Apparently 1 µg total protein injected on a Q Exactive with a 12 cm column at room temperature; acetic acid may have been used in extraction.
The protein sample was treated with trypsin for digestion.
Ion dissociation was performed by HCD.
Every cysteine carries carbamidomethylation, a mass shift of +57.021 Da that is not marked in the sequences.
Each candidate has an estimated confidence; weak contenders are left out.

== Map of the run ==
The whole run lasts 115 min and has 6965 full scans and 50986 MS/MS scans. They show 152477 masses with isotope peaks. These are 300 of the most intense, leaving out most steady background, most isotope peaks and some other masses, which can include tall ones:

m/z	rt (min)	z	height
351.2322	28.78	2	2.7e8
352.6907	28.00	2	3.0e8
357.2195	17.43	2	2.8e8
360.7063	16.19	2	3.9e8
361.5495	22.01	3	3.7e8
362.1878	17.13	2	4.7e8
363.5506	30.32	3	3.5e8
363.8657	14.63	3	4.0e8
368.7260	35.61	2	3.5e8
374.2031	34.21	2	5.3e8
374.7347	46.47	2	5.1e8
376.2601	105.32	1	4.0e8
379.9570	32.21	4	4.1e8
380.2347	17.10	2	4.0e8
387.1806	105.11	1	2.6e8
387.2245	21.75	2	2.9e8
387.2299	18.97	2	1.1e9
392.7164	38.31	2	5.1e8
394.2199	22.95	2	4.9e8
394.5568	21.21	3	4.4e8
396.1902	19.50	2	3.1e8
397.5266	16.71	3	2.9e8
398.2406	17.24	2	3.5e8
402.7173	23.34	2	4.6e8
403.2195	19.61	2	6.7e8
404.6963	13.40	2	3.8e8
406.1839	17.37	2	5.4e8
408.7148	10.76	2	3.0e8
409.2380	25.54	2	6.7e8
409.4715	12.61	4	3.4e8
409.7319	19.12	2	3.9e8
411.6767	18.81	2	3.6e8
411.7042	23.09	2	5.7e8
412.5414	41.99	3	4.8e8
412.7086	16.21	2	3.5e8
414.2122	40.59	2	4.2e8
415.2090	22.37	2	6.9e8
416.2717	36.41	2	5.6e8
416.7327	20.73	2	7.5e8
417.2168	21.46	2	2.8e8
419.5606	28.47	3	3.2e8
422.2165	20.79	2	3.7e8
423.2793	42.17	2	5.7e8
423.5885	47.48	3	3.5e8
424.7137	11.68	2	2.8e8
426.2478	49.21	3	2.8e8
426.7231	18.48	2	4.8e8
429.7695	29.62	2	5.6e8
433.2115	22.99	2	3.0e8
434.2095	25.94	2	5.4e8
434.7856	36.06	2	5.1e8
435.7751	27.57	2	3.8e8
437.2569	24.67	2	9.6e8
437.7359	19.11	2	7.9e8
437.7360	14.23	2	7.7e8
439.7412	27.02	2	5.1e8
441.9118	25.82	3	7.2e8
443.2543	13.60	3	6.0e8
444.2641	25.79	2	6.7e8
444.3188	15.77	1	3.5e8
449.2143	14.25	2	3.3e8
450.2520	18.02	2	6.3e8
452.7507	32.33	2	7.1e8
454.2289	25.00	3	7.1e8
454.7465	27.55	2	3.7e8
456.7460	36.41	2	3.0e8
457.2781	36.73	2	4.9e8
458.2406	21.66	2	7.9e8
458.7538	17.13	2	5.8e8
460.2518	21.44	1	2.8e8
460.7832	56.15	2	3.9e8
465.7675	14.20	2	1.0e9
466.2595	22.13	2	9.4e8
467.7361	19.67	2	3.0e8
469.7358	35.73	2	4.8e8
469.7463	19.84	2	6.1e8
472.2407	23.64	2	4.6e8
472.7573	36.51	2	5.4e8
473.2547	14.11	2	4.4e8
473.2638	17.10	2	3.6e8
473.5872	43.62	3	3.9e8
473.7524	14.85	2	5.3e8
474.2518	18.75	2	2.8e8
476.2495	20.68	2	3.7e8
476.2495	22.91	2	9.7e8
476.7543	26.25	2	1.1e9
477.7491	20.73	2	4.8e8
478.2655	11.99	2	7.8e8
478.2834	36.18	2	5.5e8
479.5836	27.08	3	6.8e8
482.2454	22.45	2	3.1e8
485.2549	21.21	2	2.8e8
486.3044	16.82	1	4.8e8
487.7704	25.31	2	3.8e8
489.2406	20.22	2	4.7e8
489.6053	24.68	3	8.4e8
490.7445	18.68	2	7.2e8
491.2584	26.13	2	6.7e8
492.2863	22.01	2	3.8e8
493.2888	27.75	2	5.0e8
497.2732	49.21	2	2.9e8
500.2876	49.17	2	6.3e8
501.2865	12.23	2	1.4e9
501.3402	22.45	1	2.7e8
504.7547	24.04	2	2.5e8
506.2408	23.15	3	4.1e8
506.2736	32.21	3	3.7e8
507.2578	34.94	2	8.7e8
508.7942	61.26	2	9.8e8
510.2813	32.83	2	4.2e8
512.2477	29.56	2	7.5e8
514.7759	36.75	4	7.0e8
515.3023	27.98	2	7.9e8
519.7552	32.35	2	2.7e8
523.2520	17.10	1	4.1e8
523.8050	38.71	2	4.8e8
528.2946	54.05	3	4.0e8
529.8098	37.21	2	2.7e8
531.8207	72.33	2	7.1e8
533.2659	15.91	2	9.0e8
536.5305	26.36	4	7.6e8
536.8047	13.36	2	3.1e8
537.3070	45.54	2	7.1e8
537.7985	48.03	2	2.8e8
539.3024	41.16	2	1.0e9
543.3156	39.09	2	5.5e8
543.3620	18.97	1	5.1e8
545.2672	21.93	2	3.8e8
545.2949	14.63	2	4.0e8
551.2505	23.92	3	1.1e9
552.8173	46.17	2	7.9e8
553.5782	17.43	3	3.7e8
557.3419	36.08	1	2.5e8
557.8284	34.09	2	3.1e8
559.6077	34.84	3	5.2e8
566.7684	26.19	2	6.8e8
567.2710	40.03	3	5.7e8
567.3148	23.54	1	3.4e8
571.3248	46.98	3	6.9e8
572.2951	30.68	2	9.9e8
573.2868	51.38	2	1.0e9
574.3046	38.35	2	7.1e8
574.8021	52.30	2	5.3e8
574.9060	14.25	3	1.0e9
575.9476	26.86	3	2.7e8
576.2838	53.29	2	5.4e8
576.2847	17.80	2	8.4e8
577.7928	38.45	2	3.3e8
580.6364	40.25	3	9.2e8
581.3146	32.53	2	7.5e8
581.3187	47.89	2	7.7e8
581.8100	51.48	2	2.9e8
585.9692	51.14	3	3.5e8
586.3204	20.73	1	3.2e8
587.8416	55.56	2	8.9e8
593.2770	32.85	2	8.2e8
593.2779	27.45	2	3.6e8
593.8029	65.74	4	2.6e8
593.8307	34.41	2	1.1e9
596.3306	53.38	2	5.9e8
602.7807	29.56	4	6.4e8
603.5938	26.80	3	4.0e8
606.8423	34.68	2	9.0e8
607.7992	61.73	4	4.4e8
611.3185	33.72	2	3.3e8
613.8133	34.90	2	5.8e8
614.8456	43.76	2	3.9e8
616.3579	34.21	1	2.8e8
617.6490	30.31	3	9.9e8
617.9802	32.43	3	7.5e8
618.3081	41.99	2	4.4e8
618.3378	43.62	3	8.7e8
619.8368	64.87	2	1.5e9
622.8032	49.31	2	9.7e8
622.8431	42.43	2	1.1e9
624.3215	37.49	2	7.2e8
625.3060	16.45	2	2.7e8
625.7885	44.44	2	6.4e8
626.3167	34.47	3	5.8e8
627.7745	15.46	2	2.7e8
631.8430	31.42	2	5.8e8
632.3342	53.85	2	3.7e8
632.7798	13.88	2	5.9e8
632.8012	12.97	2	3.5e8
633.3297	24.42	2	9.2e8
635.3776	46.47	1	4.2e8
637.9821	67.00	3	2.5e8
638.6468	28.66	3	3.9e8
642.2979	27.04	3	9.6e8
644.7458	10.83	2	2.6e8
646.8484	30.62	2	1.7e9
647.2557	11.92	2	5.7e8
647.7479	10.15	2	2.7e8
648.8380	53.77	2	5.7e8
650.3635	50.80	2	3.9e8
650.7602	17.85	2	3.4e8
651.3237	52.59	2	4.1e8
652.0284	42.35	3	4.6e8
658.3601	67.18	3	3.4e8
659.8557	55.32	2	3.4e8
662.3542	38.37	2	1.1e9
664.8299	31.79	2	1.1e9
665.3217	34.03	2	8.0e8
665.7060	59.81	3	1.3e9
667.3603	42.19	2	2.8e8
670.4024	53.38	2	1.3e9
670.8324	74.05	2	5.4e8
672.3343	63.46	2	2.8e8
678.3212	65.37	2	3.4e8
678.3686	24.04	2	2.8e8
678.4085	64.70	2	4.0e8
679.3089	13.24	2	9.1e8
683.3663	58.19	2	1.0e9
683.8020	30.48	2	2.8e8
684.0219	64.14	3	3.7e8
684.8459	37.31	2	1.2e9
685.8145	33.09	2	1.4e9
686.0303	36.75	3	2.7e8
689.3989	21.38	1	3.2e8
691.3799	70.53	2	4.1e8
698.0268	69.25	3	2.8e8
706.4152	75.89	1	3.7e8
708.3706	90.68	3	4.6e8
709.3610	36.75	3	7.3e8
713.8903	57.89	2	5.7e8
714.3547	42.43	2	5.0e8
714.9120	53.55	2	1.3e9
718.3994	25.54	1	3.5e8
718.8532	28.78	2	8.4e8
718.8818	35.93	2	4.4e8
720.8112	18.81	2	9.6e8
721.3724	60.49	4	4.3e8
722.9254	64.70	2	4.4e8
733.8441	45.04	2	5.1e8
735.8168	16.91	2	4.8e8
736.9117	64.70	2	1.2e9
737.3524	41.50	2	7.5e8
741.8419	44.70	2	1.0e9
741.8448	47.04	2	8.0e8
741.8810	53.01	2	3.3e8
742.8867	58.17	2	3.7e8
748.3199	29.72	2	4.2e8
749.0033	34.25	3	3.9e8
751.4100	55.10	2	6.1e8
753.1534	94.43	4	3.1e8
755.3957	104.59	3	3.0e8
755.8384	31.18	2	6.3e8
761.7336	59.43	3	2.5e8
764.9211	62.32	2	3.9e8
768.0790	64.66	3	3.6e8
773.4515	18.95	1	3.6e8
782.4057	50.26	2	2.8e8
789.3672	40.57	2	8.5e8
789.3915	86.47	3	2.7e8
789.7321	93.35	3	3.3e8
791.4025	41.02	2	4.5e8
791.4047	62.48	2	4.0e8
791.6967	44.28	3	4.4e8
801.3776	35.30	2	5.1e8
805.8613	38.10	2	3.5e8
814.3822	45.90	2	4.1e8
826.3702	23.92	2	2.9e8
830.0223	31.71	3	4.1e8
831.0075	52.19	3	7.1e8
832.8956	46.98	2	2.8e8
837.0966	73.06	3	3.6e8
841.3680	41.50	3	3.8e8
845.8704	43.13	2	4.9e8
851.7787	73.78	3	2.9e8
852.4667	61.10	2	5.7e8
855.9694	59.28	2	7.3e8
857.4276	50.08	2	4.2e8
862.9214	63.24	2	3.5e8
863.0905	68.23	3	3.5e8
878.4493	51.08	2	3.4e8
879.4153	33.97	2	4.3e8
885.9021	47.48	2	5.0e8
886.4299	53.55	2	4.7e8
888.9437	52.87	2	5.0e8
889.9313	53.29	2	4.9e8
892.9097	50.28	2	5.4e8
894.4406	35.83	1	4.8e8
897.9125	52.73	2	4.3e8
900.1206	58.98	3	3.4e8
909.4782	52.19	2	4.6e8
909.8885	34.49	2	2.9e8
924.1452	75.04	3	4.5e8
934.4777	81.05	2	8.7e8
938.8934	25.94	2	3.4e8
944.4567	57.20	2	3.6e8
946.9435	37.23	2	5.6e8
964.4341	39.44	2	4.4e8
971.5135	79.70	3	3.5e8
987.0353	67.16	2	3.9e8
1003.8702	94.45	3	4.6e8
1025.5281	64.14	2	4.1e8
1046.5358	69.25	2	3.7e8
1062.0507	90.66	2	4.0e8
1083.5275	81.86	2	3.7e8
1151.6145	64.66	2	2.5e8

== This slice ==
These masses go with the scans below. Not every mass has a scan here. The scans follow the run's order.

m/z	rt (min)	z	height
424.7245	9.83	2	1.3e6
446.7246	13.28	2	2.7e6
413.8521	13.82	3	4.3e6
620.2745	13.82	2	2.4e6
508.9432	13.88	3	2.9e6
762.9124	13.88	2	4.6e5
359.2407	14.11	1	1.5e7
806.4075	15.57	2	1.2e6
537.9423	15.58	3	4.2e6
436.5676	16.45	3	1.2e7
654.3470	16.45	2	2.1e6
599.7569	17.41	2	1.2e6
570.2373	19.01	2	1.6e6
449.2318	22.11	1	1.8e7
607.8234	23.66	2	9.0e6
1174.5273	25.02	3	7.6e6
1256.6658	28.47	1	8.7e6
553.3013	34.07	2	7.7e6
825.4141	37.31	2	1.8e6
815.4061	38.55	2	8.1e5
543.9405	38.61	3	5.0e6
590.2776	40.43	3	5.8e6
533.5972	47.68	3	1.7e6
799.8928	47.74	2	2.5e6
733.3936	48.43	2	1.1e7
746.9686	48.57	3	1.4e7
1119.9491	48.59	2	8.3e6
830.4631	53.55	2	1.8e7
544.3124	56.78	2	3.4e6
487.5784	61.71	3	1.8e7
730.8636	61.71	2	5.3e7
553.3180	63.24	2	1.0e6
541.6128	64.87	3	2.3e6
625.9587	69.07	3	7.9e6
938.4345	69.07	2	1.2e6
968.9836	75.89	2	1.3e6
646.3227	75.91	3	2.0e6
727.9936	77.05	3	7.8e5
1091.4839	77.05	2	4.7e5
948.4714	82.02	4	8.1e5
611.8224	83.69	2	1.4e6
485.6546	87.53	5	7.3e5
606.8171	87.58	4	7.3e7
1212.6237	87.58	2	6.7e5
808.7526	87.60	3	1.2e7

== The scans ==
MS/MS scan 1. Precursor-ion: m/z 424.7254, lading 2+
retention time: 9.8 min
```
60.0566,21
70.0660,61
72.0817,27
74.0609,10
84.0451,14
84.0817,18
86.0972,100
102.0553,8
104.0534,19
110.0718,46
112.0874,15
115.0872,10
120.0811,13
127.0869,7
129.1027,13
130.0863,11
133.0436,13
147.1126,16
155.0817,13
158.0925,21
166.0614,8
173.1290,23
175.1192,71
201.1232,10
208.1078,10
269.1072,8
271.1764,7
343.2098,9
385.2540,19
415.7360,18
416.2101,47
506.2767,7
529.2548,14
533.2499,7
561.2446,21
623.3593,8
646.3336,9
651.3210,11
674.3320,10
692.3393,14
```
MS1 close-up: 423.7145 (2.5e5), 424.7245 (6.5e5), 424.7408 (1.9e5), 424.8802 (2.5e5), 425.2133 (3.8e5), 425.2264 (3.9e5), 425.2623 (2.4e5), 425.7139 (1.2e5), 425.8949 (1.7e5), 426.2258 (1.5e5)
Proposed sequence: RGESMLR - 98%
Explained peaks:
84.0451 imm. E-18
86.0972 imm. L/I
102.0553 imm. E
104.0534 imm. M
112.0874 imm. R-17
158.0925 y1-17
175.1192 y1
271.1764 y2-17
416.2101 prec-17^2+
506.2767 y4
533.2499 a5
561.2446 b5
646.3336 a6
674.3320 b6
692.3393 y6

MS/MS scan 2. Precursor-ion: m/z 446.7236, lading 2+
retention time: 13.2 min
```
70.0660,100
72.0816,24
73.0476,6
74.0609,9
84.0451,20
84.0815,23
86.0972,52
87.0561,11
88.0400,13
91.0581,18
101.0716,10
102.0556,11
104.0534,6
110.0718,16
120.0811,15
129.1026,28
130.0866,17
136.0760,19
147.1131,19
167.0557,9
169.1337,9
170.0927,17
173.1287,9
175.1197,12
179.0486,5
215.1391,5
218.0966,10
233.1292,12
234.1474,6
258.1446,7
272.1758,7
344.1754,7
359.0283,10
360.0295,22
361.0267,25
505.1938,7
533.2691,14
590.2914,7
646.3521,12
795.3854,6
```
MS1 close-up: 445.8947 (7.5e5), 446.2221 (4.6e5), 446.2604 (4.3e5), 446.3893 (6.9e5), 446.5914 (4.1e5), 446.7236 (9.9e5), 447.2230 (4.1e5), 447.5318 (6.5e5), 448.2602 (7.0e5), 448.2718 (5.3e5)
Proposed sequence: PYEDIQK - 65%
Explained peaks:
70.0660 imm. P
84.0451 imm. E-18
84.0815 imm. K-17
86.0972 imm. L/I
88.0400 imm. D
101.0716 imm. Q
102.0556 imm. E
129.1026 y1-18
130.0866 y1-17
136.0760 imm. Y
147.1131 y1
233.1292 a2
258.1446 y2-17
505.1938 b4
795.3854 y6

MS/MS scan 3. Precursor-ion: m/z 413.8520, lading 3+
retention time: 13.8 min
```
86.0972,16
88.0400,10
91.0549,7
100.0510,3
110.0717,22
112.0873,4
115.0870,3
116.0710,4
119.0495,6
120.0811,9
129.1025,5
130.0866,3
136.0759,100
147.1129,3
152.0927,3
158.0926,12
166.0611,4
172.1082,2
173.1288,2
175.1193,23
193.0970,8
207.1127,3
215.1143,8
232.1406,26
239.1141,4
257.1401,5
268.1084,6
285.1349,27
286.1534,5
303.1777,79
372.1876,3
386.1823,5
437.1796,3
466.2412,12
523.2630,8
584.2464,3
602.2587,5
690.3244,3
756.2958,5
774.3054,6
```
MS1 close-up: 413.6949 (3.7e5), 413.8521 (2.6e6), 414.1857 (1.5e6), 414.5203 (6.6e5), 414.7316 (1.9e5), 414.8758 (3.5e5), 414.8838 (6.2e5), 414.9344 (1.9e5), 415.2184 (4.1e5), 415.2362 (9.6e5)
Proposed sequence: FHTTDDGYAGR - 99%
Explained peaks:
88.0400 imm. D
110.0717 imm. H
112.0873 imm. R-17
120.0811 imm. F
136.0759 imm. Y
152.0927 y3^2+
158.0926 y1-17
175.1193 y1
215.1143 y2-17
232.1406 y2
239.1141 internal HT
257.1401 a2
285.1349 b2
286.1534 y3-17
303.1777 y3
386.1823 b3
466.2412 y4
523.2630 y5
584.2464 b5-18
602.2587 b5
756.2958 b7-18
774.3054 b7

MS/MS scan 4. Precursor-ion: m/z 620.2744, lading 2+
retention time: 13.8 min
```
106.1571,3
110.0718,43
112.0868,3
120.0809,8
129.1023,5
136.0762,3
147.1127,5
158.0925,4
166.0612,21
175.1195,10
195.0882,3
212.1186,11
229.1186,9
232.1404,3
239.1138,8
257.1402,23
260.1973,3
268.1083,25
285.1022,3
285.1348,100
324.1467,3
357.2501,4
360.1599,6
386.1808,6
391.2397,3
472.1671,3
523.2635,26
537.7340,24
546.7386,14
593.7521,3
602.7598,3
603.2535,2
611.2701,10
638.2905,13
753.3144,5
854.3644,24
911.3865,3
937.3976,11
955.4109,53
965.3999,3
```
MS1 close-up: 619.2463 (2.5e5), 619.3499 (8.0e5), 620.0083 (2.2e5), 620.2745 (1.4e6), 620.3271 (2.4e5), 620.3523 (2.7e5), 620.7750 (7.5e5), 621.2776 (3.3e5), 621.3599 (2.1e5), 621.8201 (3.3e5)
Same neutral mass as scan 3, at another charge and at about the same time. Recurring here: scan 3's b2, b3, y1, y2 and y5.
Proposed sequence: FHTTDDGYAGR - 99%
Explained peaks:
110.0718 imm. H
112.0868 imm. R-17
120.0809 imm. F
136.0762 imm. Y
158.0925 y1-17
175.1195 y1
232.1404 y2
239.1138 internal HT
257.1402 a2
285.1348 b2
386.1808 b3
523.2635 y5
537.7340 y10-18^2+
546.7386 y10^2+
611.2701 prec-18^2+
638.2905 y6
753.3144 y7
854.3644 y8
937.3976 y9-18
955.4109 y9

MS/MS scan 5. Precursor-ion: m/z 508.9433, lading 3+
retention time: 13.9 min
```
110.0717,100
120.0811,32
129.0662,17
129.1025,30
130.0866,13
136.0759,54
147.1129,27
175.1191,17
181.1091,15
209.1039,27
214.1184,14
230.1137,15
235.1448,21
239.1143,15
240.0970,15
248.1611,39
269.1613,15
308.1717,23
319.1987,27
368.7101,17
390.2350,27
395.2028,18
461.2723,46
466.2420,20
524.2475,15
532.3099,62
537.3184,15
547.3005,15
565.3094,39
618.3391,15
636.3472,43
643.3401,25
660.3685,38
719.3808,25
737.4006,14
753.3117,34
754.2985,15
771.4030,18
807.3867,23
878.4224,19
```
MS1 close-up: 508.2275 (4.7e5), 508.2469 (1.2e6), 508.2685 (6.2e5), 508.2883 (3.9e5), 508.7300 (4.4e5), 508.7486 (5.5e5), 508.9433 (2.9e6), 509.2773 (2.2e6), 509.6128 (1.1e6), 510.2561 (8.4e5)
Proposed sequence: GIHTGVATQQAAAATK - 99%
Explained peaks:
110.0717 imm. H
129.1025 y1-18
130.0866 y1-17
147.1129 y1
214.1184 internal AAA
230.1137 internal TQ
239.1143 internal HT
248.1611 y2
308.1717 b3
319.1987 y3
390.2350 y4
395.2028 internal HTGV
461.2723 y5
466.2420 b5
532.3099 y6
537.3184 a6
547.3005 b6-18
565.3094 b6
618.3391 b7-18
636.3472 b7
643.3401 y7-17
660.3685 y7
719.3808 b8-18
737.4006 b8
771.4030 y8-17

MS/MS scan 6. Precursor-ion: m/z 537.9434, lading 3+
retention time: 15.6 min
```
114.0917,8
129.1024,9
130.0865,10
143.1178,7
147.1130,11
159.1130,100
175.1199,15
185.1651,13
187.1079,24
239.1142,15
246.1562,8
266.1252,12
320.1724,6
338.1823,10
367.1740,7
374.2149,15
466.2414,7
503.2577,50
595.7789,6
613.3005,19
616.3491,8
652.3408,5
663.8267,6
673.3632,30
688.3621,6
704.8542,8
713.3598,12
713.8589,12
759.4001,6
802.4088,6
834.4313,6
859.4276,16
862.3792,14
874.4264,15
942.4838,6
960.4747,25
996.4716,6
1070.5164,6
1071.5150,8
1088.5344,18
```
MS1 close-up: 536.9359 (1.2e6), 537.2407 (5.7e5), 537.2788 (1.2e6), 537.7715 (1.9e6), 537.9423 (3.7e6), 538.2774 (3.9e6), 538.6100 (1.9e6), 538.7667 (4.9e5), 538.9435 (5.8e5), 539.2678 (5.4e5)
Proposed sequence: SVVTHQTGEGIEQAR - 99%
Explained peaks:
159.1130 a2
175.1199 y1
187.1079 b2
239.1142 internal TH
246.1562 y2
266.1252 internal HQ
320.1724 internal VTH-18
338.1823 internal VTH
367.1740 internal THQ
374.2149 y3
466.2414 internal VTHQ
503.2577 y4
613.3005 y11^2+
652.3408 b6
663.8267 y12^2+
673.3632 y6
713.3598 y13^2+
713.8589 y13^2+ M+1
802.4088 y7
859.4276 y8
960.4747 y9
996.4716 b10
1070.5164 y10-18
1071.5150 y10-17
1088.5344 y10

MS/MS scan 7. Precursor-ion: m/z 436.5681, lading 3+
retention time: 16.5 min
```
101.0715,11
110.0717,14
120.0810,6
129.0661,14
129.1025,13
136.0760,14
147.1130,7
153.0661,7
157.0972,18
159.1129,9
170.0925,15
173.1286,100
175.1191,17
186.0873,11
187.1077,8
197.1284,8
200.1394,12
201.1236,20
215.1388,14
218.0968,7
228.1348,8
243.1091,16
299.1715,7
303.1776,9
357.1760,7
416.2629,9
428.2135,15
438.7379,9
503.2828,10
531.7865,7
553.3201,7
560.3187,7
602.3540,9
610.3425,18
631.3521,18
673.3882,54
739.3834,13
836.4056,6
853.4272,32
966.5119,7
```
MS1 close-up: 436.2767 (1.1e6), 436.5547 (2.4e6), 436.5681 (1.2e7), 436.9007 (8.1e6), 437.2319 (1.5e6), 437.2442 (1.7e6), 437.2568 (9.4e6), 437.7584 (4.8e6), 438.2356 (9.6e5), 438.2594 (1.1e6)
Proposed sequence: VGANINEGHLQR - 99%
Explained peaks:
101.0715 imm. Q
110.0717 imm. H
129.1025 a2
157.0972 b2
175.1191 y1
200.1394 a3
228.1348 b3
243.1091 internal GAN
299.1715 internal ANI
303.1776 y2
357.1760 internal INE
416.2629 y3
553.3201 y4
610.3425 y5
739.3834 y6
836.4056 y7-17
853.4272 y7
966.5119 y8

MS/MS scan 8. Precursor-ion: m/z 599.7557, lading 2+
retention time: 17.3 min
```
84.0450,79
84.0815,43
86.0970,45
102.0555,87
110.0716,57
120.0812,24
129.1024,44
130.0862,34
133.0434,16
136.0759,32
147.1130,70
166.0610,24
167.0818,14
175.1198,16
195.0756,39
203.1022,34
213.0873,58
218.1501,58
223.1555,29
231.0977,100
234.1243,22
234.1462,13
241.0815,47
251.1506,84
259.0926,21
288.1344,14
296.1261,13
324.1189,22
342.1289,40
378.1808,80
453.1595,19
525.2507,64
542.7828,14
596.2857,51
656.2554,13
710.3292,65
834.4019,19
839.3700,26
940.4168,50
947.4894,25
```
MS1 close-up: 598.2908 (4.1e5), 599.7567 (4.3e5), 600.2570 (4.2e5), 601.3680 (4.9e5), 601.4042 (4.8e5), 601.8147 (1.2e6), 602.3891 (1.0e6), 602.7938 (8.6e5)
Proposed sequence: EETENAFCAK - 99%
Explained peaks:
84.0450 imm. E-18
84.0815 imm. K-17
102.0555 a1
120.0812 imm. F
129.1024 y1-18
130.0862 y1-17
133.0434 imm. C(cam)
147.1130 y1
218.1501 y2
231.0977 a2
241.0815 b2-18
259.0926 b2
342.1289 b3-18
378.1808 y3
525.2507 y4
596.2857 y5
656.2554 b6-18
710.3292 y6
839.3700 y7
940.4168 y8

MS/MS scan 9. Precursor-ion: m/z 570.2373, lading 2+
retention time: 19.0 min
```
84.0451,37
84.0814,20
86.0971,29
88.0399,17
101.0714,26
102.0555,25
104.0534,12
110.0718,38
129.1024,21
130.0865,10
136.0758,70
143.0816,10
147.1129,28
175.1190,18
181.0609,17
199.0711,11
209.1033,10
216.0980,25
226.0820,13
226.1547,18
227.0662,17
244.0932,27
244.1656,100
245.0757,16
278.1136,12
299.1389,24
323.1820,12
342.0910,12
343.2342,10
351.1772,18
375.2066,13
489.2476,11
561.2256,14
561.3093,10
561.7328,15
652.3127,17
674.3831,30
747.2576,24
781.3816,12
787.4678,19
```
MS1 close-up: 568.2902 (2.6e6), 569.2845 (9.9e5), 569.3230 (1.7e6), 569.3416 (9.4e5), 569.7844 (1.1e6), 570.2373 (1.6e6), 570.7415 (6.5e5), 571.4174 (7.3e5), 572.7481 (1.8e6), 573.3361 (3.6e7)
Proposed sequence: QDDEYNMPK - 99%
Explained peaks:
84.0451 imm. E-18
84.0814 imm. K-17
88.0399 imm. D
101.0714 a1
102.0555 imm. E
104.0534 imm. M
129.1024 y1-18
130.0865 y1-17
136.0758 imm. Y
147.1129 y1
216.0980 a2
226.0820 b2-18
226.1547 y2-18
227.0662 b2-17
244.0932 b2
244.1656 y2
245.0757 internal DE
278.1136 internal YN
342.0910 b3-17
375.2066 y3
489.2476 y4
652.3127 y5
747.2576 b6-18

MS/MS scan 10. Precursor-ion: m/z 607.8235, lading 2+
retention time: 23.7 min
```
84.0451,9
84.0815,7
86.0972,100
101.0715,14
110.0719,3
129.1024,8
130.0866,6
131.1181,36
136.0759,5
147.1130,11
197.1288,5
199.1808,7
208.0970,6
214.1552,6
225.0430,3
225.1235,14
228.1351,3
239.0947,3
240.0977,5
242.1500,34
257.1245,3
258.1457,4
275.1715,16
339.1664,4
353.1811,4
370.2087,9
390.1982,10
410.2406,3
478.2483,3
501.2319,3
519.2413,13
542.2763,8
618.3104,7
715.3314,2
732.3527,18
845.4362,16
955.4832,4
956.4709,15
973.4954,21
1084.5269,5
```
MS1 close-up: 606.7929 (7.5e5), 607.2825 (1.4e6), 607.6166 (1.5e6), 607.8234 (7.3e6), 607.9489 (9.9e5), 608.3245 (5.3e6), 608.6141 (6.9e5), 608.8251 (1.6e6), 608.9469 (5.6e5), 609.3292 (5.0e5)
Proposed sequence: LQQLNVEDGAK - 99%
Explained peaks:
84.0451 imm. E-18
84.0815 imm. K-17
86.0972 imm. L/I
101.0715 imm. Q
129.1024 y1-18
130.0866 y1-17
147.1130 y1
214.1552 a2
225.1235 b2-17
228.1351 internal LN
242.1500 b2
257.1245 internal QQ
258.1457 y3-17
275.1715 y3
353.1811 b3-17
370.2087 b3
390.1982 y4
478.2483 y9-18^2+
501.2319 y5-18
519.2413 y5
542.2763 y10-18^2+
618.3104 y6
715.3314 y7-17
732.3527 y7
845.4362 y8
955.4832 y9-18
956.4709 y9-17
973.4954 y9
1084.5269 y10-17

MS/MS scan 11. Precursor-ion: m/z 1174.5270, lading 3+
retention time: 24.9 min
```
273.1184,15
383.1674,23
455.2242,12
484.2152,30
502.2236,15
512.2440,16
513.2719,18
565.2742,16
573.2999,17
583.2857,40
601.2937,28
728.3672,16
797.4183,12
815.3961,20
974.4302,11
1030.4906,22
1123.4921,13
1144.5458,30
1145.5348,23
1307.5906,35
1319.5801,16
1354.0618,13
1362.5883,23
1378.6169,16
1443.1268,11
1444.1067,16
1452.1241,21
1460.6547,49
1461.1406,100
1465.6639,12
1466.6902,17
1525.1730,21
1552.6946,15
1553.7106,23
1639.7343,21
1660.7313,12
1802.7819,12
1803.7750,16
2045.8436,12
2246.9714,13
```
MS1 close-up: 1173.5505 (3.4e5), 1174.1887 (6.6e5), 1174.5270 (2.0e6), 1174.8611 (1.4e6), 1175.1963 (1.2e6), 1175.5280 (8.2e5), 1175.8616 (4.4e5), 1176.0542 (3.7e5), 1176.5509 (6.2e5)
Proposed sequence: VTGGGTGAPVSNNYSNQNYSSSAYNSQSSQHQTK at M+1 - 85%
Explained peaks:
273.1184 internal TGGG
455.2242 b6-18
512.2440 b7-18
513.2719 y4
573.2999 a8
583.2857 b8-18
601.2937 b8
728.3672 y6
797.4183 b10
815.3961 y7
1030.4906 y9
1123.4921 y20^2+
1144.5458 y10
1307.5906 y11
1354.0618 y24-17^2+
1362.5883 y24^2+
1378.6169 y12
1452.1241 y26-17^2+
1460.6547 y26^2+
1465.6639 y13
1552.6946 y14
1553.7106 y14 M+1
1639.7343 y15
1660.7313 y32^2+
1802.7819 y16
1803.7750 y16 M+1

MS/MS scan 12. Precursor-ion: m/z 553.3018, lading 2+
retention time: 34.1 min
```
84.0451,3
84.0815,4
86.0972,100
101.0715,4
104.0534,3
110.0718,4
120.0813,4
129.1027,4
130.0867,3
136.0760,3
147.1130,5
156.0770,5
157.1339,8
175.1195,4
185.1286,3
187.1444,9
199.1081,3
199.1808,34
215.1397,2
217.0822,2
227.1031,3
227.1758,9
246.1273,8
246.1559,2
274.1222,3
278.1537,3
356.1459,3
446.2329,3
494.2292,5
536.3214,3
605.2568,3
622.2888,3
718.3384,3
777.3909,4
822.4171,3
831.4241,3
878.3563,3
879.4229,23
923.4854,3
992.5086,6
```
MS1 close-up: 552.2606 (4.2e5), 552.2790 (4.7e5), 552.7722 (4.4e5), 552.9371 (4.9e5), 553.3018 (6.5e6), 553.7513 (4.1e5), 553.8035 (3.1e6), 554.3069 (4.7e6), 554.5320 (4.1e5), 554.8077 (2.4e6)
Proposed sequence: ILGSLQSEMK - 99%
Explained peaks:
84.0451 imm. E-18
84.0815 imm. K-17
86.0972 imm. L/I
101.0715 imm. Q
104.0534 imm. M
129.1027 y1-18
130.0867 y1-17
147.1130 y1
199.1808 a2
217.0822 internal SE
227.1758 b2
278.1537 y2
494.2292 y4
605.2568 y5-17
622.2888 y5
718.3384 y6-17
879.4229 y8
992.5086 y9

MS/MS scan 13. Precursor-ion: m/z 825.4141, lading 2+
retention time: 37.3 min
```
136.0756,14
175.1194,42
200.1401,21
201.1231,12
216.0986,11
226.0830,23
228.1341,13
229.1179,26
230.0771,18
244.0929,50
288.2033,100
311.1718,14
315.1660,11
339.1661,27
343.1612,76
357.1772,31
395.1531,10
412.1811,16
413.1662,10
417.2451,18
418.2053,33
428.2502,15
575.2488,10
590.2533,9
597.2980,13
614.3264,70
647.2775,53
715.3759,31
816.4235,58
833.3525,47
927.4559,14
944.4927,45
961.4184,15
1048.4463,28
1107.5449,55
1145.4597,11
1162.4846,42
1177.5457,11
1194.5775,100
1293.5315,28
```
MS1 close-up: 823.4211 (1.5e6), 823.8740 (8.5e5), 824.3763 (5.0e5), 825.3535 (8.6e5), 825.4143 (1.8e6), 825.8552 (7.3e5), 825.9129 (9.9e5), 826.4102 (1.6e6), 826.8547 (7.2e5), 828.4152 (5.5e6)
Proposed sequence: IDNLSYQTTPNDLR - 99%
Explained peaks:
136.0756 imm. Y
175.1194 y1
200.1401 internal NL-28
201.1231 a2
228.1341 internal NL
229.1179 b2
230.0771 internal DN
288.2033 y2
315.1660 a3
343.1612 b3
597.2980 y5-17
614.3264 y5
715.3759 y6
816.4235 y7
927.4559 y8-17
1107.5449 y9
1177.5457 y10-17
1194.5775 y10
Likely also present: ENLMNSQWGGDGGER (2+), giving b2 244.0929, b3 357.1772, y4 418.2053, y6 590.2533, y7 647.2775, y8 833.3525, y9 961.4184, y10 1048.4463, y11 1162.4846, y12 1293.5315

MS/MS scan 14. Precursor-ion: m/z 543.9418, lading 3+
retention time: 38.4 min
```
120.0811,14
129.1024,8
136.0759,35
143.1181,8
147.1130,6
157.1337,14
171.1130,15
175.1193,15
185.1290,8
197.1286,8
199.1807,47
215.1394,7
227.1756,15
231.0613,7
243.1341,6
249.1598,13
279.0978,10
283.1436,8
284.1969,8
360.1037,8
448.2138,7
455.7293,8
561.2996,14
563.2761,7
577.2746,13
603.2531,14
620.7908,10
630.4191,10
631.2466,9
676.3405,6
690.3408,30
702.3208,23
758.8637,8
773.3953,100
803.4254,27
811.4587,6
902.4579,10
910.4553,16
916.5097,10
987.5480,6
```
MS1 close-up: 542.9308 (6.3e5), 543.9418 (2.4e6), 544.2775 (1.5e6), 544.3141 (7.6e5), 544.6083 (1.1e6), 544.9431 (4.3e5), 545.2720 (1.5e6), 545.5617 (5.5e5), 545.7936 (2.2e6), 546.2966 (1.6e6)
Proposed sequence: ILYDSQHPVSWER - 99%
Explained peaks:
136.0759 imm. Y
175.1193 y1
197.1286 internal PV
199.1807 a2
227.1756 b2
279.0978 internal YD
455.7293 y7^2+
563.2761 y9^2+
577.2746 y4
620.7908 y10^2+
676.3405 y5
702.3208 y11^2+
758.8637 y12^2+
773.3953 y6
910.4553 y7

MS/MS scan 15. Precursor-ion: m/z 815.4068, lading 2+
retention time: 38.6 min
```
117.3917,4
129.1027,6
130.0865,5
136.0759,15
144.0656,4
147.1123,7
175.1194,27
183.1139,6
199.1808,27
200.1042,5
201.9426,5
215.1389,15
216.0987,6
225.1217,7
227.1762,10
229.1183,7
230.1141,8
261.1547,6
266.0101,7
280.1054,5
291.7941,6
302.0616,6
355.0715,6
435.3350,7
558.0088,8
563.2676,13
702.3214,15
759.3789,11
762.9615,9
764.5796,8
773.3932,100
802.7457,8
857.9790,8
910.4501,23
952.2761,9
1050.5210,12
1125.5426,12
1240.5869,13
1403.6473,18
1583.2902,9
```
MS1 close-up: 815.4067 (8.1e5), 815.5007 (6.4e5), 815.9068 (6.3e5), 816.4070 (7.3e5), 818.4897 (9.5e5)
The same neutral mass as scan 14, at another charge and at about the same time. The peaks in common include that scan's b2, y1, y6, y7, y9^2+ and y11^2+.
Proposed sequence: ILYDSQHPVSWER - 99%
Explained peaks:
136.0759 imm. Y
175.1194 y1
199.1808 a2
216.0987 internal SQ
227.1762 b2
563.2676 y9^2+
702.3214 y11^2+
773.3932 y6
910.4501 y7
1125.5426 y9
1240.5869 y10
1403.6473 y11

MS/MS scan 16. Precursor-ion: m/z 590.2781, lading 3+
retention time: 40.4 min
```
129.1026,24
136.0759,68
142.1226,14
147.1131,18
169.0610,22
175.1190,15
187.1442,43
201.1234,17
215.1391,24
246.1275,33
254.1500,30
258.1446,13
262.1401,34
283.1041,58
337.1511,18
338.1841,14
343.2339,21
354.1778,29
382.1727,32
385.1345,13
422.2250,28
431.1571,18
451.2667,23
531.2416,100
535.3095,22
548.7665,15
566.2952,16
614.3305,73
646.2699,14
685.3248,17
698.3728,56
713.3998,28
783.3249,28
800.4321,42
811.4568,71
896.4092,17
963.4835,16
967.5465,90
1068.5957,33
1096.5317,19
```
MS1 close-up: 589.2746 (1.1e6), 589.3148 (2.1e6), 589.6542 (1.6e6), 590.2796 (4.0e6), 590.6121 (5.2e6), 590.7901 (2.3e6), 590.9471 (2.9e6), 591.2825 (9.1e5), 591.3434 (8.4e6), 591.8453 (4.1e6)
Proposed sequence: EGNVCISILHDPGDDK - 99%
Explained peaks:
129.1026 y1-18
147.1131 y1
169.0610 b2-18
262.1401 y2
283.1041 b3-18
382.1727 b4-18
385.1345 internal DPGD
531.2416 y5
548.7665 y10^2+
646.2699 y6
685.3248 y12^2+
783.3249 y7
896.4092 y8
1096.5317 y10
Likely also present: ESYSVYIYR (2+), giving y1 175.1190, y2 338.1841, y3 451.2667, y4 614.3305, y5 713.3998, y6 800.4321

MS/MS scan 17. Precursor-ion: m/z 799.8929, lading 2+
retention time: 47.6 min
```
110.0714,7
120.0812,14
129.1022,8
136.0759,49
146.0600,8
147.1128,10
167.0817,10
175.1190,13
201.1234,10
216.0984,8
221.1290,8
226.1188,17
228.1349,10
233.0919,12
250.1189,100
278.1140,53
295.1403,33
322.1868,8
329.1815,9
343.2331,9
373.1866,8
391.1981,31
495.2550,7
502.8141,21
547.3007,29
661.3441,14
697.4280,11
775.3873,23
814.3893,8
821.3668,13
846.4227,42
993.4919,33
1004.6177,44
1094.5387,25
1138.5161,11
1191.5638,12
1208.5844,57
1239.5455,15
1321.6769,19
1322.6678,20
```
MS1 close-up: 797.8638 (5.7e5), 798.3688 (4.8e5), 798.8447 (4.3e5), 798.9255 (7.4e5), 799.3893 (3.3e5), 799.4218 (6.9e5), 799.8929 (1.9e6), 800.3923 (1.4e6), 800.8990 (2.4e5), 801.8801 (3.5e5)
Proposed sequence: NYINTFANNPQFR - 99%
Explained peaks:
120.0812 imm. F
136.0759 imm. Y
175.1190 y1
216.0984 internal NT
226.1188 internal PQ
228.1349 internal IN
250.1189 a2
278.1140 b2
322.1868 y2
329.1815 internal INT
373.1866 b3-18
391.1981 b3
547.3007 y4
661.3441 y5
775.3873 y6
846.4227 y7
993.4919 y8
1094.5387 y9
1191.5638 y10-17
1208.5844 y10
1321.6769 y11

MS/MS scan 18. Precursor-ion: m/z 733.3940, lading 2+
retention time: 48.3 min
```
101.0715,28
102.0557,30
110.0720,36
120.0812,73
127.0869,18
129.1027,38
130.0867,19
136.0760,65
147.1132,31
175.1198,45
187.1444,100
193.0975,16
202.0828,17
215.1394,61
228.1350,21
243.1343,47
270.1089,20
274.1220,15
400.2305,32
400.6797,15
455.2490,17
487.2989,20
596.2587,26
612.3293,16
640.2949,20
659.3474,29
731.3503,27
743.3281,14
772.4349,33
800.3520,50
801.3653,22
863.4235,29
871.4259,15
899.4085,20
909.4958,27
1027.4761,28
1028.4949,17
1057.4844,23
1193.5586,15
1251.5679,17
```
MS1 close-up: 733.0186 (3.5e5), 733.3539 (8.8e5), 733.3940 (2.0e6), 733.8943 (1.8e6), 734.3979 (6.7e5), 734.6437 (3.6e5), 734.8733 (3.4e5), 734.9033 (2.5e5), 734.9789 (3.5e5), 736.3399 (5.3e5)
Proposed sequence: LEVSQHLGDNVVR - 99%
Explained peaks:
101.0715 imm. Q
102.0557 imm. E
110.0720 imm. H
175.1198 y1
215.1394 a2
243.1343 b2
455.2490 y8^2+
487.2989 y4
612.3293 y11^2+
659.3474 y6
772.4349 y7
909.4958 y8

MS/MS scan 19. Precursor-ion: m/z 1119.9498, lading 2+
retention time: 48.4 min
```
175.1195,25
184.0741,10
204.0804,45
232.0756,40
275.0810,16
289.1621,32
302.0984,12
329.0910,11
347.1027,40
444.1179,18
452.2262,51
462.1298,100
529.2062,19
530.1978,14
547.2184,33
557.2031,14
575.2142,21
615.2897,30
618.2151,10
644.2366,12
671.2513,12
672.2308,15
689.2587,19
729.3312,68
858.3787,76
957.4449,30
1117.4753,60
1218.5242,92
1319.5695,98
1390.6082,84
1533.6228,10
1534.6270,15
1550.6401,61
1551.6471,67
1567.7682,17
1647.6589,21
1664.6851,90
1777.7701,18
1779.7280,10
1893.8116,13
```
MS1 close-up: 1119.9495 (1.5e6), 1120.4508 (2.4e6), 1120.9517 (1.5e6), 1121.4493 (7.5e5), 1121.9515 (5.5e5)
Proposed sequence: CADDLNCATTCVENYYNR - 99%
Explained peaks:
175.1195 y1
204.0804 a2
232.0756 b2
275.0810 internal NC
289.1621 y2
302.0984 internal ADD
329.0910 b3-18
347.1027 b3
444.1179 b4-18
452.2262 y3
462.1298 b4
547.2184 a5
557.2031 b5-18
575.2142 b5
615.2897 y4
671.2513 b6-18
672.2308 b6-17
689.2587 b6
729.3312 y5
858.3787 y6
957.4449 y7
1117.4753 y8
1218.5242 y9
1319.5695 y10
1390.6082 y11
1533.6228 y12-17
1534.6270 y12-17 M+1
1550.6401 y12
1551.6471 y12 M+1
1647.6589 y13-17
1664.6851 y13
1777.7701 y14

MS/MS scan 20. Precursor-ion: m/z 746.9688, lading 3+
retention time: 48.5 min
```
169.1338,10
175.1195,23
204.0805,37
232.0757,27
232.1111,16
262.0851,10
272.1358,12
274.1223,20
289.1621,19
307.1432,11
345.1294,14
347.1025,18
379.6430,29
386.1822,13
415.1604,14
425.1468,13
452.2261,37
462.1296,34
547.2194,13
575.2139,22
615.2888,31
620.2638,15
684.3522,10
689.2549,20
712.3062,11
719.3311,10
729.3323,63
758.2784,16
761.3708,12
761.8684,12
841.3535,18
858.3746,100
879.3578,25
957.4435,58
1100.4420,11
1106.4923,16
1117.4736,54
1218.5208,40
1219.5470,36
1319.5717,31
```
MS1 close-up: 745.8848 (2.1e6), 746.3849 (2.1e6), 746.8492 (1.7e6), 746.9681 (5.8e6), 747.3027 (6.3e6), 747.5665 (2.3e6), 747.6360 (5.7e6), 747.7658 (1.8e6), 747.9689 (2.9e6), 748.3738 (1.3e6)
The same neutral mass as scan 19, in a different charge state and at about the same time. The peaks in common include that scan's y3, y4, y5, y6, y7, y8, y9 and y10.
Proposed sequence: CADDLNCATTCVENYYNR - 99%
Explained peaks:
175.1195 y1
204.0805 a2
232.0757 b2
262.0851 internal TC
272.1358 y2-17
289.1621 y2
347.1025 b3
452.2261 y3
462.1296 b4
547.2194 a5
575.2139 b5
615.2888 y4
689.2549 b6
712.3062 y5-17
729.3323 y5
841.3535 y6-17
858.3746 y6
957.4435 y7
1100.4420 y8-17
1117.4736 y8
1218.5208 y9
1319.5717 y10

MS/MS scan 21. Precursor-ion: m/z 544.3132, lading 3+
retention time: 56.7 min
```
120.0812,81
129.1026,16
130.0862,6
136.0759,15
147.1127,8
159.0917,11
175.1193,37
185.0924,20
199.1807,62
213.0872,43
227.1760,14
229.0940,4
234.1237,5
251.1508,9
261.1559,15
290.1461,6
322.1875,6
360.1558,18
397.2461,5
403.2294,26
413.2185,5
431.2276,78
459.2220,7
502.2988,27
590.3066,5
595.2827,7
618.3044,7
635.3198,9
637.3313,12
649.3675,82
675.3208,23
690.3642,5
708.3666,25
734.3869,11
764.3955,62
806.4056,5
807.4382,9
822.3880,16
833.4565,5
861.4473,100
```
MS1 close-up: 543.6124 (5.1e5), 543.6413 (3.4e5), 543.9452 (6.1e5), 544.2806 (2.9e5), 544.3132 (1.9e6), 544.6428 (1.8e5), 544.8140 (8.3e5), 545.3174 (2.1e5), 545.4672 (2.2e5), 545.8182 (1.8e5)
Proposed sequence: SPVLIQSAVVCTLGGK at M+2 - 90%
Explained peaks:
129.1026 y1-18
130.0862 y1-17
147.1127 y1
185.0924 b2
261.1559 y3
397.2461 b4
635.3198 y6
734.3869 y7
833.4565 y8

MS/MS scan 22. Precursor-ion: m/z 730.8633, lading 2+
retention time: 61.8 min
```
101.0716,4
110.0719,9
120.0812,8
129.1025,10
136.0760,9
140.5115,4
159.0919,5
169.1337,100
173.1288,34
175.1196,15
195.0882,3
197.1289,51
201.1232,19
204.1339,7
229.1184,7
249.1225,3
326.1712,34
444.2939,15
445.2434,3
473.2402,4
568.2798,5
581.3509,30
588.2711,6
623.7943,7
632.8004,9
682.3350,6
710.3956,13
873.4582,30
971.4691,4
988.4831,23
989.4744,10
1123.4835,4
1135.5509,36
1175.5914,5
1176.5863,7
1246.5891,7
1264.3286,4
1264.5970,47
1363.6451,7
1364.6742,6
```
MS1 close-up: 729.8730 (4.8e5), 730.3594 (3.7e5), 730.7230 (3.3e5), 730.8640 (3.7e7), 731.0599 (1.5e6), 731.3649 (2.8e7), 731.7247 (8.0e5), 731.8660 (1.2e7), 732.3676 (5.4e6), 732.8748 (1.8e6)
Proposed sequence: PVEFDYEHGLVR - 99%
Explained peaks:
110.0719 imm. H
120.0812 imm. F
136.0760 imm. Y
169.1337 a2
175.1196 y1
195.0882 internal HG
197.1289 b2
201.1232 internal VE-28
229.1184 internal VE
326.1712 b3
444.2939 y4
445.2434 a4
473.2402 b4
568.2798 y9^2+
581.3509 y5
588.2711 b5
623.7943 y10-18^2+
632.8004 y10^2+
682.3350 y11^2+
710.3956 y6
873.4582 y7
971.4691 y8-17
988.4831 y8
1135.5509 y9
1246.5891 y10-18
1264.5970 y10

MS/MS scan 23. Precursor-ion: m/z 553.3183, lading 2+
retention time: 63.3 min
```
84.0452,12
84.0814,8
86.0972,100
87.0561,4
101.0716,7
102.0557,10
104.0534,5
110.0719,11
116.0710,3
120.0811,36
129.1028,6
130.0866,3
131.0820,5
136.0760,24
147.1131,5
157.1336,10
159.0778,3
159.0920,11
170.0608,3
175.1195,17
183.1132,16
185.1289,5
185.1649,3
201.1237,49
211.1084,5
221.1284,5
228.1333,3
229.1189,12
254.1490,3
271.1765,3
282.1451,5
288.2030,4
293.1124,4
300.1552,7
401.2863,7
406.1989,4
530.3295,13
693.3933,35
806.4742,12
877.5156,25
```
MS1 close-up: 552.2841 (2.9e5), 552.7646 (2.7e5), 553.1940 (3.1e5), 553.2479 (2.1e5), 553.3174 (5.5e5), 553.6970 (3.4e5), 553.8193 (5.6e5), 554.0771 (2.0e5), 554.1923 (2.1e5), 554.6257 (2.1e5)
Proposed sequence: EVALYELLR - 85%; VEALYELLR - 10%
Different peptides fit this precursor.
Explained peaks for the leading candidate:
84.0452 imm. E-18
86.0972 imm. L/I
102.0557 a1
136.0760 imm. Y
157.1336 internal AL-28
175.1195 y1
185.1289 internal AL
201.1237 a2
211.1084 b2-18
229.1189 b2
271.1765 y2-17
282.1451 b3-18
288.2030 y2
293.1124 internal YE
300.1552 b3
401.2863 y3
406.1989 internal LYE
530.3295 y4
693.3933 y5
806.4742 y6
877.5156 y7

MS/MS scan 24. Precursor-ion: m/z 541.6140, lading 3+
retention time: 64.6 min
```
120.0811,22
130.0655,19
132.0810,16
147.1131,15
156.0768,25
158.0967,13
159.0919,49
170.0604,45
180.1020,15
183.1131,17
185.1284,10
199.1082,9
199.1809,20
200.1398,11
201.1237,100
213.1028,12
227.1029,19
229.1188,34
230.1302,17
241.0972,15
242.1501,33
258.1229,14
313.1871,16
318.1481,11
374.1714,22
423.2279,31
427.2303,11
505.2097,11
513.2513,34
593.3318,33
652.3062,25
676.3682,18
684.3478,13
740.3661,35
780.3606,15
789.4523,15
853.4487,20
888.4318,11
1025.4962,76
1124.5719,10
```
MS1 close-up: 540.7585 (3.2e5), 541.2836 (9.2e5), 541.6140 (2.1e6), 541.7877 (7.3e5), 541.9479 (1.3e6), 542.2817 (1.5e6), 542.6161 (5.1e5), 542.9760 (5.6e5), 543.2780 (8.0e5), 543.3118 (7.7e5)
Proposed sequence: WALQVPGFRPEWH - 85%
Explained peaks:
120.0811 imm. F
156.0768 y1
159.0919 imm. W
230.1302 a2
258.1229 b2
313.1871 internal ALQ
513.2513 y8^2+
684.3478 internal PGFRPE
1025.4962 y8
1124.5719 y9

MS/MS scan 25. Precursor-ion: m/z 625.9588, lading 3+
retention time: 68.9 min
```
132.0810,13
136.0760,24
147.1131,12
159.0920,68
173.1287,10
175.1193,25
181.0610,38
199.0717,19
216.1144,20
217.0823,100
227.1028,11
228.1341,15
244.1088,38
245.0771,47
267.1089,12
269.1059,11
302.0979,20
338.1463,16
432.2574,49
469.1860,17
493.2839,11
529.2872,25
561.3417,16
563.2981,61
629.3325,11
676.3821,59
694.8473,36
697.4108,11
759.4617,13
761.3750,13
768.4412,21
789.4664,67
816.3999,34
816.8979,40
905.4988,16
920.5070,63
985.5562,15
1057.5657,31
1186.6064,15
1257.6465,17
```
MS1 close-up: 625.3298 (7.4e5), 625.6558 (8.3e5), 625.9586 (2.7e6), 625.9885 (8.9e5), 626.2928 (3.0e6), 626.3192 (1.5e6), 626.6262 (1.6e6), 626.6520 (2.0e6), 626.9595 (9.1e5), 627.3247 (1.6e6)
Proposed sequence: DEGWMAEHMLIMGVTR - 99%
Explained peaks:
159.0920 imm. W
175.1193 y1
216.1144 internal GW-28
217.0823 a2
244.1088 internal GW
245.0771 b2
267.1089 internal EH
269.1059 internal HM
302.0979 b3
338.1463 internal AEH
432.2574 y4
469.1860 internal MAEH
529.2872 y9^2+
563.2981 y5
629.3325 y11^2+
676.3821 y6
694.8473 y12^2+
789.4664 y7
816.3999 y14^2+
816.8979 y14^2+ M+1
920.5070 y8
1057.5657 y9
1186.6064 y10
1257.6465 y11

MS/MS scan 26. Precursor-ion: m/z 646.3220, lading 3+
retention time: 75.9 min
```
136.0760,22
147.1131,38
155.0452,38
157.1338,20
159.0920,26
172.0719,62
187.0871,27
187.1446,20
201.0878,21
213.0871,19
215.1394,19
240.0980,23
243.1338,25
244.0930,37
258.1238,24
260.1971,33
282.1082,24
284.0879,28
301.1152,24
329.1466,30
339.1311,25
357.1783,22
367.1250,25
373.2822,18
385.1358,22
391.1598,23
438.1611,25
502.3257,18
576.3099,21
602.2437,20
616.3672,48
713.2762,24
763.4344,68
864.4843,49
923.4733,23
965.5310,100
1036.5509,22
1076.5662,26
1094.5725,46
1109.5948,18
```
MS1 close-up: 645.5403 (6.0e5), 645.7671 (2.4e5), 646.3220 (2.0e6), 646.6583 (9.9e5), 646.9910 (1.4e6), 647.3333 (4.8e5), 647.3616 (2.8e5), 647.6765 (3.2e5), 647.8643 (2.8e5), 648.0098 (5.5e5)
Proposed sequence: GNETAEQIETTFNEILK - 99%
Explained peaks:
147.1131 y1
155.0452 b2-17
172.0719 b2
187.1446 y3^2+
201.0878 internal AE
215.1394 internal IE-28
243.1338 internal IE
244.0930 internal NE
260.1971 y2
284.0879 b3-17
301.1152 b3
329.1466 internal AEQ
357.1783 internal NEI
373.2822 y3
385.1358 b4-17
391.1598 internal FNE
502.3257 y4
602.2437 b6
616.3672 y5
713.2762 b7-17
763.4344 y6
864.4843 y7
965.5310 y8
1076.5662 y9-18
1094.5725 y9

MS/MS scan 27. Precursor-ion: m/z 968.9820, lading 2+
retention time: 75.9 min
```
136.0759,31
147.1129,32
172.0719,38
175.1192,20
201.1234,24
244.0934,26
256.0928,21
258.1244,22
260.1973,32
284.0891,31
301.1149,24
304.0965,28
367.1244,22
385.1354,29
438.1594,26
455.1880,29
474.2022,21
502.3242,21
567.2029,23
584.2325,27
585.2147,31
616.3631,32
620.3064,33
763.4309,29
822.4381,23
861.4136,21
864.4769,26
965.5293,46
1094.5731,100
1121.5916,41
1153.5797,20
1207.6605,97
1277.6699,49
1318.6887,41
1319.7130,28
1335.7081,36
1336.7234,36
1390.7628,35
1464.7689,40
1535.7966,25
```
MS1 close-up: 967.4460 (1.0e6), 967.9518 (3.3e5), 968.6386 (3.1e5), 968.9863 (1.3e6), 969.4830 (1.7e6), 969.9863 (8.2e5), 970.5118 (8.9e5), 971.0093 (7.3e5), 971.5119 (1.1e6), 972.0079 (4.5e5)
Same neutral mass as scan 26, in a different charge state and at about the same time. Recurring here: scan 26's y1, y2, y4, y5, y6, y7, y8 and y9.
Proposed sequence: GNETAEQIETTFNEILK - 99%
Explained peaks:
147.1129 y1
172.0719 b2
244.0934 internal NE
260.1973 y2
284.0891 b3-17
301.1149 b3
385.1354 b4-17
455.1880 b5-18
502.3242 y4
584.2325 b6-18
585.2147 b6-17
616.3631 y5
763.4309 y6
864.4769 y7
965.5293 y8
1094.5731 y9
1207.6605 y10
1318.6887 y11-17
1335.7081 y11
1464.7689 y12
1535.7966 y13

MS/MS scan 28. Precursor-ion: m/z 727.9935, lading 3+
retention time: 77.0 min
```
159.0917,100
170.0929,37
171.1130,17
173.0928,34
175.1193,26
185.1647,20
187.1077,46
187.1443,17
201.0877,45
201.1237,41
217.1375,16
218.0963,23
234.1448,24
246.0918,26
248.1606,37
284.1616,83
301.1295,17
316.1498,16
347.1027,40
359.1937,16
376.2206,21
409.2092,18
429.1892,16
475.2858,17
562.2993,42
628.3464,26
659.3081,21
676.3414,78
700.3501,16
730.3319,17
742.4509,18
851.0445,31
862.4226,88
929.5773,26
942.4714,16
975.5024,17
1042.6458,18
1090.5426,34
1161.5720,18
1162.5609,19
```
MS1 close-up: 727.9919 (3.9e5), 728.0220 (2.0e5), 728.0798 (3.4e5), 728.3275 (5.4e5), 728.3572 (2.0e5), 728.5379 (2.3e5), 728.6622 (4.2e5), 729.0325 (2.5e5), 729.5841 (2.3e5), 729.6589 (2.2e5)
Proposed sequence: AETGLEEMCADLWNWQTK - 99%
Explained peaks:
159.0917 imm. W
171.1130 internal GL
173.0928 a2
201.0877 b2
248.1606 y2
301.1295 internal WN
347.1027 internal CAD
359.1937 y3-17
376.2206 y3
429.1892 internal NWQ
562.2993 y4
659.3081 y5-17
676.3414 y5
730.3319 b7
862.4226 y6
975.5024 y7
1090.5426 y8
1161.5720 y9

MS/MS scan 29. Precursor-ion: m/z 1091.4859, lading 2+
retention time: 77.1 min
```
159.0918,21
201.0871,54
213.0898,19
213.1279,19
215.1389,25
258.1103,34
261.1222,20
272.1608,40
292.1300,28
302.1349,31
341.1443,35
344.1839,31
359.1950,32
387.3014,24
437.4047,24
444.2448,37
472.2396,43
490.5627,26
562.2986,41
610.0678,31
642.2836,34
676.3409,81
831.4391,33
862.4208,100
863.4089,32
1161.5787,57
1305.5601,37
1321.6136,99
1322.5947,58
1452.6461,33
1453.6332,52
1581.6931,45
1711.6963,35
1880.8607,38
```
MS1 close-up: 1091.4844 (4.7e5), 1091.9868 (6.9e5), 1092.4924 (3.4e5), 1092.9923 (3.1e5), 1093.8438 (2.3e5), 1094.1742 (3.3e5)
Same neutral mass as scan 28, at another charge and at about the same time. Shared peaks include scan 28's b2, y4, y5, y6 and y9.
Proposed sequence: AETGLEEMCADLWNWQTK - 99%
Explained peaks:
159.0918 imm. W
201.0871 b2
272.1608 internal TGL
302.1349 b3
341.1443 b4-18
359.1950 y3-17
444.2448 a5
472.2396 b5
562.2986 y4
676.3409 y5
862.4208 y6
1161.5787 y9
1321.6136 y10
1452.6461 y11
1581.6931 y12

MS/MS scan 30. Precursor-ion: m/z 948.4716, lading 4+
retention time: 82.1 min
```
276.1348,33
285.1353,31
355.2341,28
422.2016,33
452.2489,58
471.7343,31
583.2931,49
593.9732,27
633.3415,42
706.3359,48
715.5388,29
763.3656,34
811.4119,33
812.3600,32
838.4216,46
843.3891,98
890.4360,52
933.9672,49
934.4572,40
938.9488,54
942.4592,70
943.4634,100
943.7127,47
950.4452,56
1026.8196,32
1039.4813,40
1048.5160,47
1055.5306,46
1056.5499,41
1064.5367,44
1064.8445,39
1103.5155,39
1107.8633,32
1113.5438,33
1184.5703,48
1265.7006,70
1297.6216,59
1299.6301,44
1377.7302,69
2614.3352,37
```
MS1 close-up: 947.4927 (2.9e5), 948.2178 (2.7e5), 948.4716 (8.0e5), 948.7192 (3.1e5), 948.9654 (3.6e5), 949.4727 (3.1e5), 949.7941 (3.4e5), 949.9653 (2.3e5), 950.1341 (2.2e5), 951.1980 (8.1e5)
Proposed sequence: QLLNMIDLMENIHEEVSPQDSSPILVHCSAGVGR at M+2 - 55%
Explained peaks:
355.2341 b3
422.2016 y8^2+
452.2489 b4-17
471.7343 y9^2+
583.2931 b5-17
593.9732 y17^3+
633.3415 y12^2+
706.3359 y7
811.4119 b7-17
843.3891 y8
890.4360 y17^2+
933.9672 y18^2+
942.4592 y9
943.4634 prec-18^4+
943.7127 prec-17^4+
1055.5306 y10
1103.5155 y21-18^2+
1184.5703 b10-17
1265.7006 y12
1297.6216 b11-18

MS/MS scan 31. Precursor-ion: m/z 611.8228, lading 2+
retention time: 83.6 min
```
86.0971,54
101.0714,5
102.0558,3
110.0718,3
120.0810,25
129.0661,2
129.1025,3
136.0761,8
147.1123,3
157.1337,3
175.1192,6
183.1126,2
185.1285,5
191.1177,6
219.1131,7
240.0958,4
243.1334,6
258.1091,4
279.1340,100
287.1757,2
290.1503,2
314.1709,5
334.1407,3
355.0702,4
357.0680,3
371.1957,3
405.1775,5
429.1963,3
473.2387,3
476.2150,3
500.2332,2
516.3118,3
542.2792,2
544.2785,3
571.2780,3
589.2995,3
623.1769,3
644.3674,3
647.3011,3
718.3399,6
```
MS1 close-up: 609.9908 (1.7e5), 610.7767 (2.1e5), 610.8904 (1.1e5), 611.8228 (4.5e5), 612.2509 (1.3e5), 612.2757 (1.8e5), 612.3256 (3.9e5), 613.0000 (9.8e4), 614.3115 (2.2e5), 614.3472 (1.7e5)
Proposed sequence: AFADALELIPY - 99%
Explained peaks:
86.0971 imm. L/I
102.0558 imm. E
120.0810 imm. F
136.0761 imm. Y
157.1337 internal AL-28
185.1285 internal AL
191.1177 a2
219.1131 b2
243.1334 internal LE
258.1091 internal ADA
279.1340 y2
290.1503 b3
314.1709 internal ALE
334.1407 internal FAD
371.1957 internal ADAL
405.1775 b4
429.1963 internal DALE
476.2150 b5
589.2995 b6
718.3399 b7

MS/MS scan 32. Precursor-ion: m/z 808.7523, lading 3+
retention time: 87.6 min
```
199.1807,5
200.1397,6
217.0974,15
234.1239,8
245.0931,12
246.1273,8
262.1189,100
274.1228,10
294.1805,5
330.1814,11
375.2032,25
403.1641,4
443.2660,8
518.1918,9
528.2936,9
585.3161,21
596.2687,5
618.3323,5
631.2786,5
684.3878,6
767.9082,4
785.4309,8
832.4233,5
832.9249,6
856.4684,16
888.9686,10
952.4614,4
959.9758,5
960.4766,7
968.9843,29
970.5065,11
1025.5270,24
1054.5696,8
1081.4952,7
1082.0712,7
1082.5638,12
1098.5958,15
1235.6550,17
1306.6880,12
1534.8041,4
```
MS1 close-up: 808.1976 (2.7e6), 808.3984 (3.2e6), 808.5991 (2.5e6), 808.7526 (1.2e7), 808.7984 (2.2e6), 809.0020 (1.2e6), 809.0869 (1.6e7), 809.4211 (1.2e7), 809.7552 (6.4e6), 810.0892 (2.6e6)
Proposed sequence: FNIICLEDLAHEIATVGPHFK - 99%
Explained peaks:
234.1239 a2
245.0931 b2-17
246.1273 internal IC-28
262.1189 b2
274.1228 internal IC
294.1805 y2
375.2032 b3
403.1641 internal CLE
518.1918 internal CLED
528.2936 y4
585.3161 y5
618.3323 y11^2+
684.3878 y6
767.9082 y14^2+
785.4309 y7
832.4233 y15^2+
832.9249 y15^2+ M+1
856.4684 y8
888.9686 y16^2+
959.9758 y17-18^2+
960.4766 y17-17^2+
968.9843 y17^2+
1025.5270 y18^2+
1082.0712 y19^2+
1082.5638 y19^2+ M+1
1098.5958 y10
1235.6550 y11
1306.6880 y12
1534.8041 y14

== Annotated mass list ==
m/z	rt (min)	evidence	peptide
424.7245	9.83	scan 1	RGESMLR
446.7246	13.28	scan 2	PYEDIQK (uncertain)
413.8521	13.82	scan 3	FHTTDDGYAGR
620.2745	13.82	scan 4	FHTTDDGYAGR
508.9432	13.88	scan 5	GIHTGVATQQAAAATK
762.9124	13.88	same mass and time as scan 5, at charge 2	GIHTGVATQQAAAATK
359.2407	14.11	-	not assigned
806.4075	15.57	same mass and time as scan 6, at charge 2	SVVTHQTGEGIEQAR
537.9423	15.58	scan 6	SVVTHQTGEGIEQAR
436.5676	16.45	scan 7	VGANINEGHLQR
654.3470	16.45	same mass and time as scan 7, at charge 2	VGANINEGHLQR
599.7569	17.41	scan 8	EETENAFCAK
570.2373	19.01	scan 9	QDDEYNMPK
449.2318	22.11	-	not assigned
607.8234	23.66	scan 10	LQQLNVEDGAK
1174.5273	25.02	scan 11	VTGGGTGAPVSNNYSNQNYSSSAYNSQSSQHQTK at M+1
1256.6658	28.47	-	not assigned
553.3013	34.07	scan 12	ILGSLQSEMK
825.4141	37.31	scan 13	IDNLSYQTTPNDLR
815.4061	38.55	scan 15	ILYDSQHPVSWER
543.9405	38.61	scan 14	ILYDSQHPVSWER
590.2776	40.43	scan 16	EGNVCISILHDPGDDK
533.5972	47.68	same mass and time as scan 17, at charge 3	NYINTFANNPQFR
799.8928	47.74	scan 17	NYINTFANNPQFR
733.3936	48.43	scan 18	LEVSQHLGDNVVR
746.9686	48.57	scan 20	CADDLNCATTCVENYYNR
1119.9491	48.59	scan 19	CADDLNCATTCVENYYNR
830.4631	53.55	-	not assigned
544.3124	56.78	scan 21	SPVLIQSAVVCTLGGK at M+2
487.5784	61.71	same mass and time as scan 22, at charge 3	PVEFDYEHGLVR
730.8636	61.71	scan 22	PVEFDYEHGLVR
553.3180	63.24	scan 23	EVALYELLR
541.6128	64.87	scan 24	WALQVPGFRPEWH
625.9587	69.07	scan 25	DEGWMAEHMLIMGVTR
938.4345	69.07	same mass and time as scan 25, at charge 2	DEGWMAEHMLIMGVTR
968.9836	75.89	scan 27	GNETAEQIETTFNEILK
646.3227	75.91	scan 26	GNETAEQIETTFNEILK
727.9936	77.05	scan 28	AETGLEEMCADLWNWQTK
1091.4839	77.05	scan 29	AETGLEEMCADLWNWQTK
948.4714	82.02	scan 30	QLLNMIDLMENIHEEVSPQDSSPILVHCSAGVGR at M+2 (uncertain)
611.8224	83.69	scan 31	AFADALELIPY
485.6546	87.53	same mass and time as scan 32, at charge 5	FNIICLEDLAHEIATVGPHFK
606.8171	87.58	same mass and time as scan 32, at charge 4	FNIICLEDLAHEIATVGPHFK
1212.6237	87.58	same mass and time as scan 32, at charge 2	FNIICLEDLAHEIATVGPHFK
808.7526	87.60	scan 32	FNIICLEDLAHEIATVGPHFK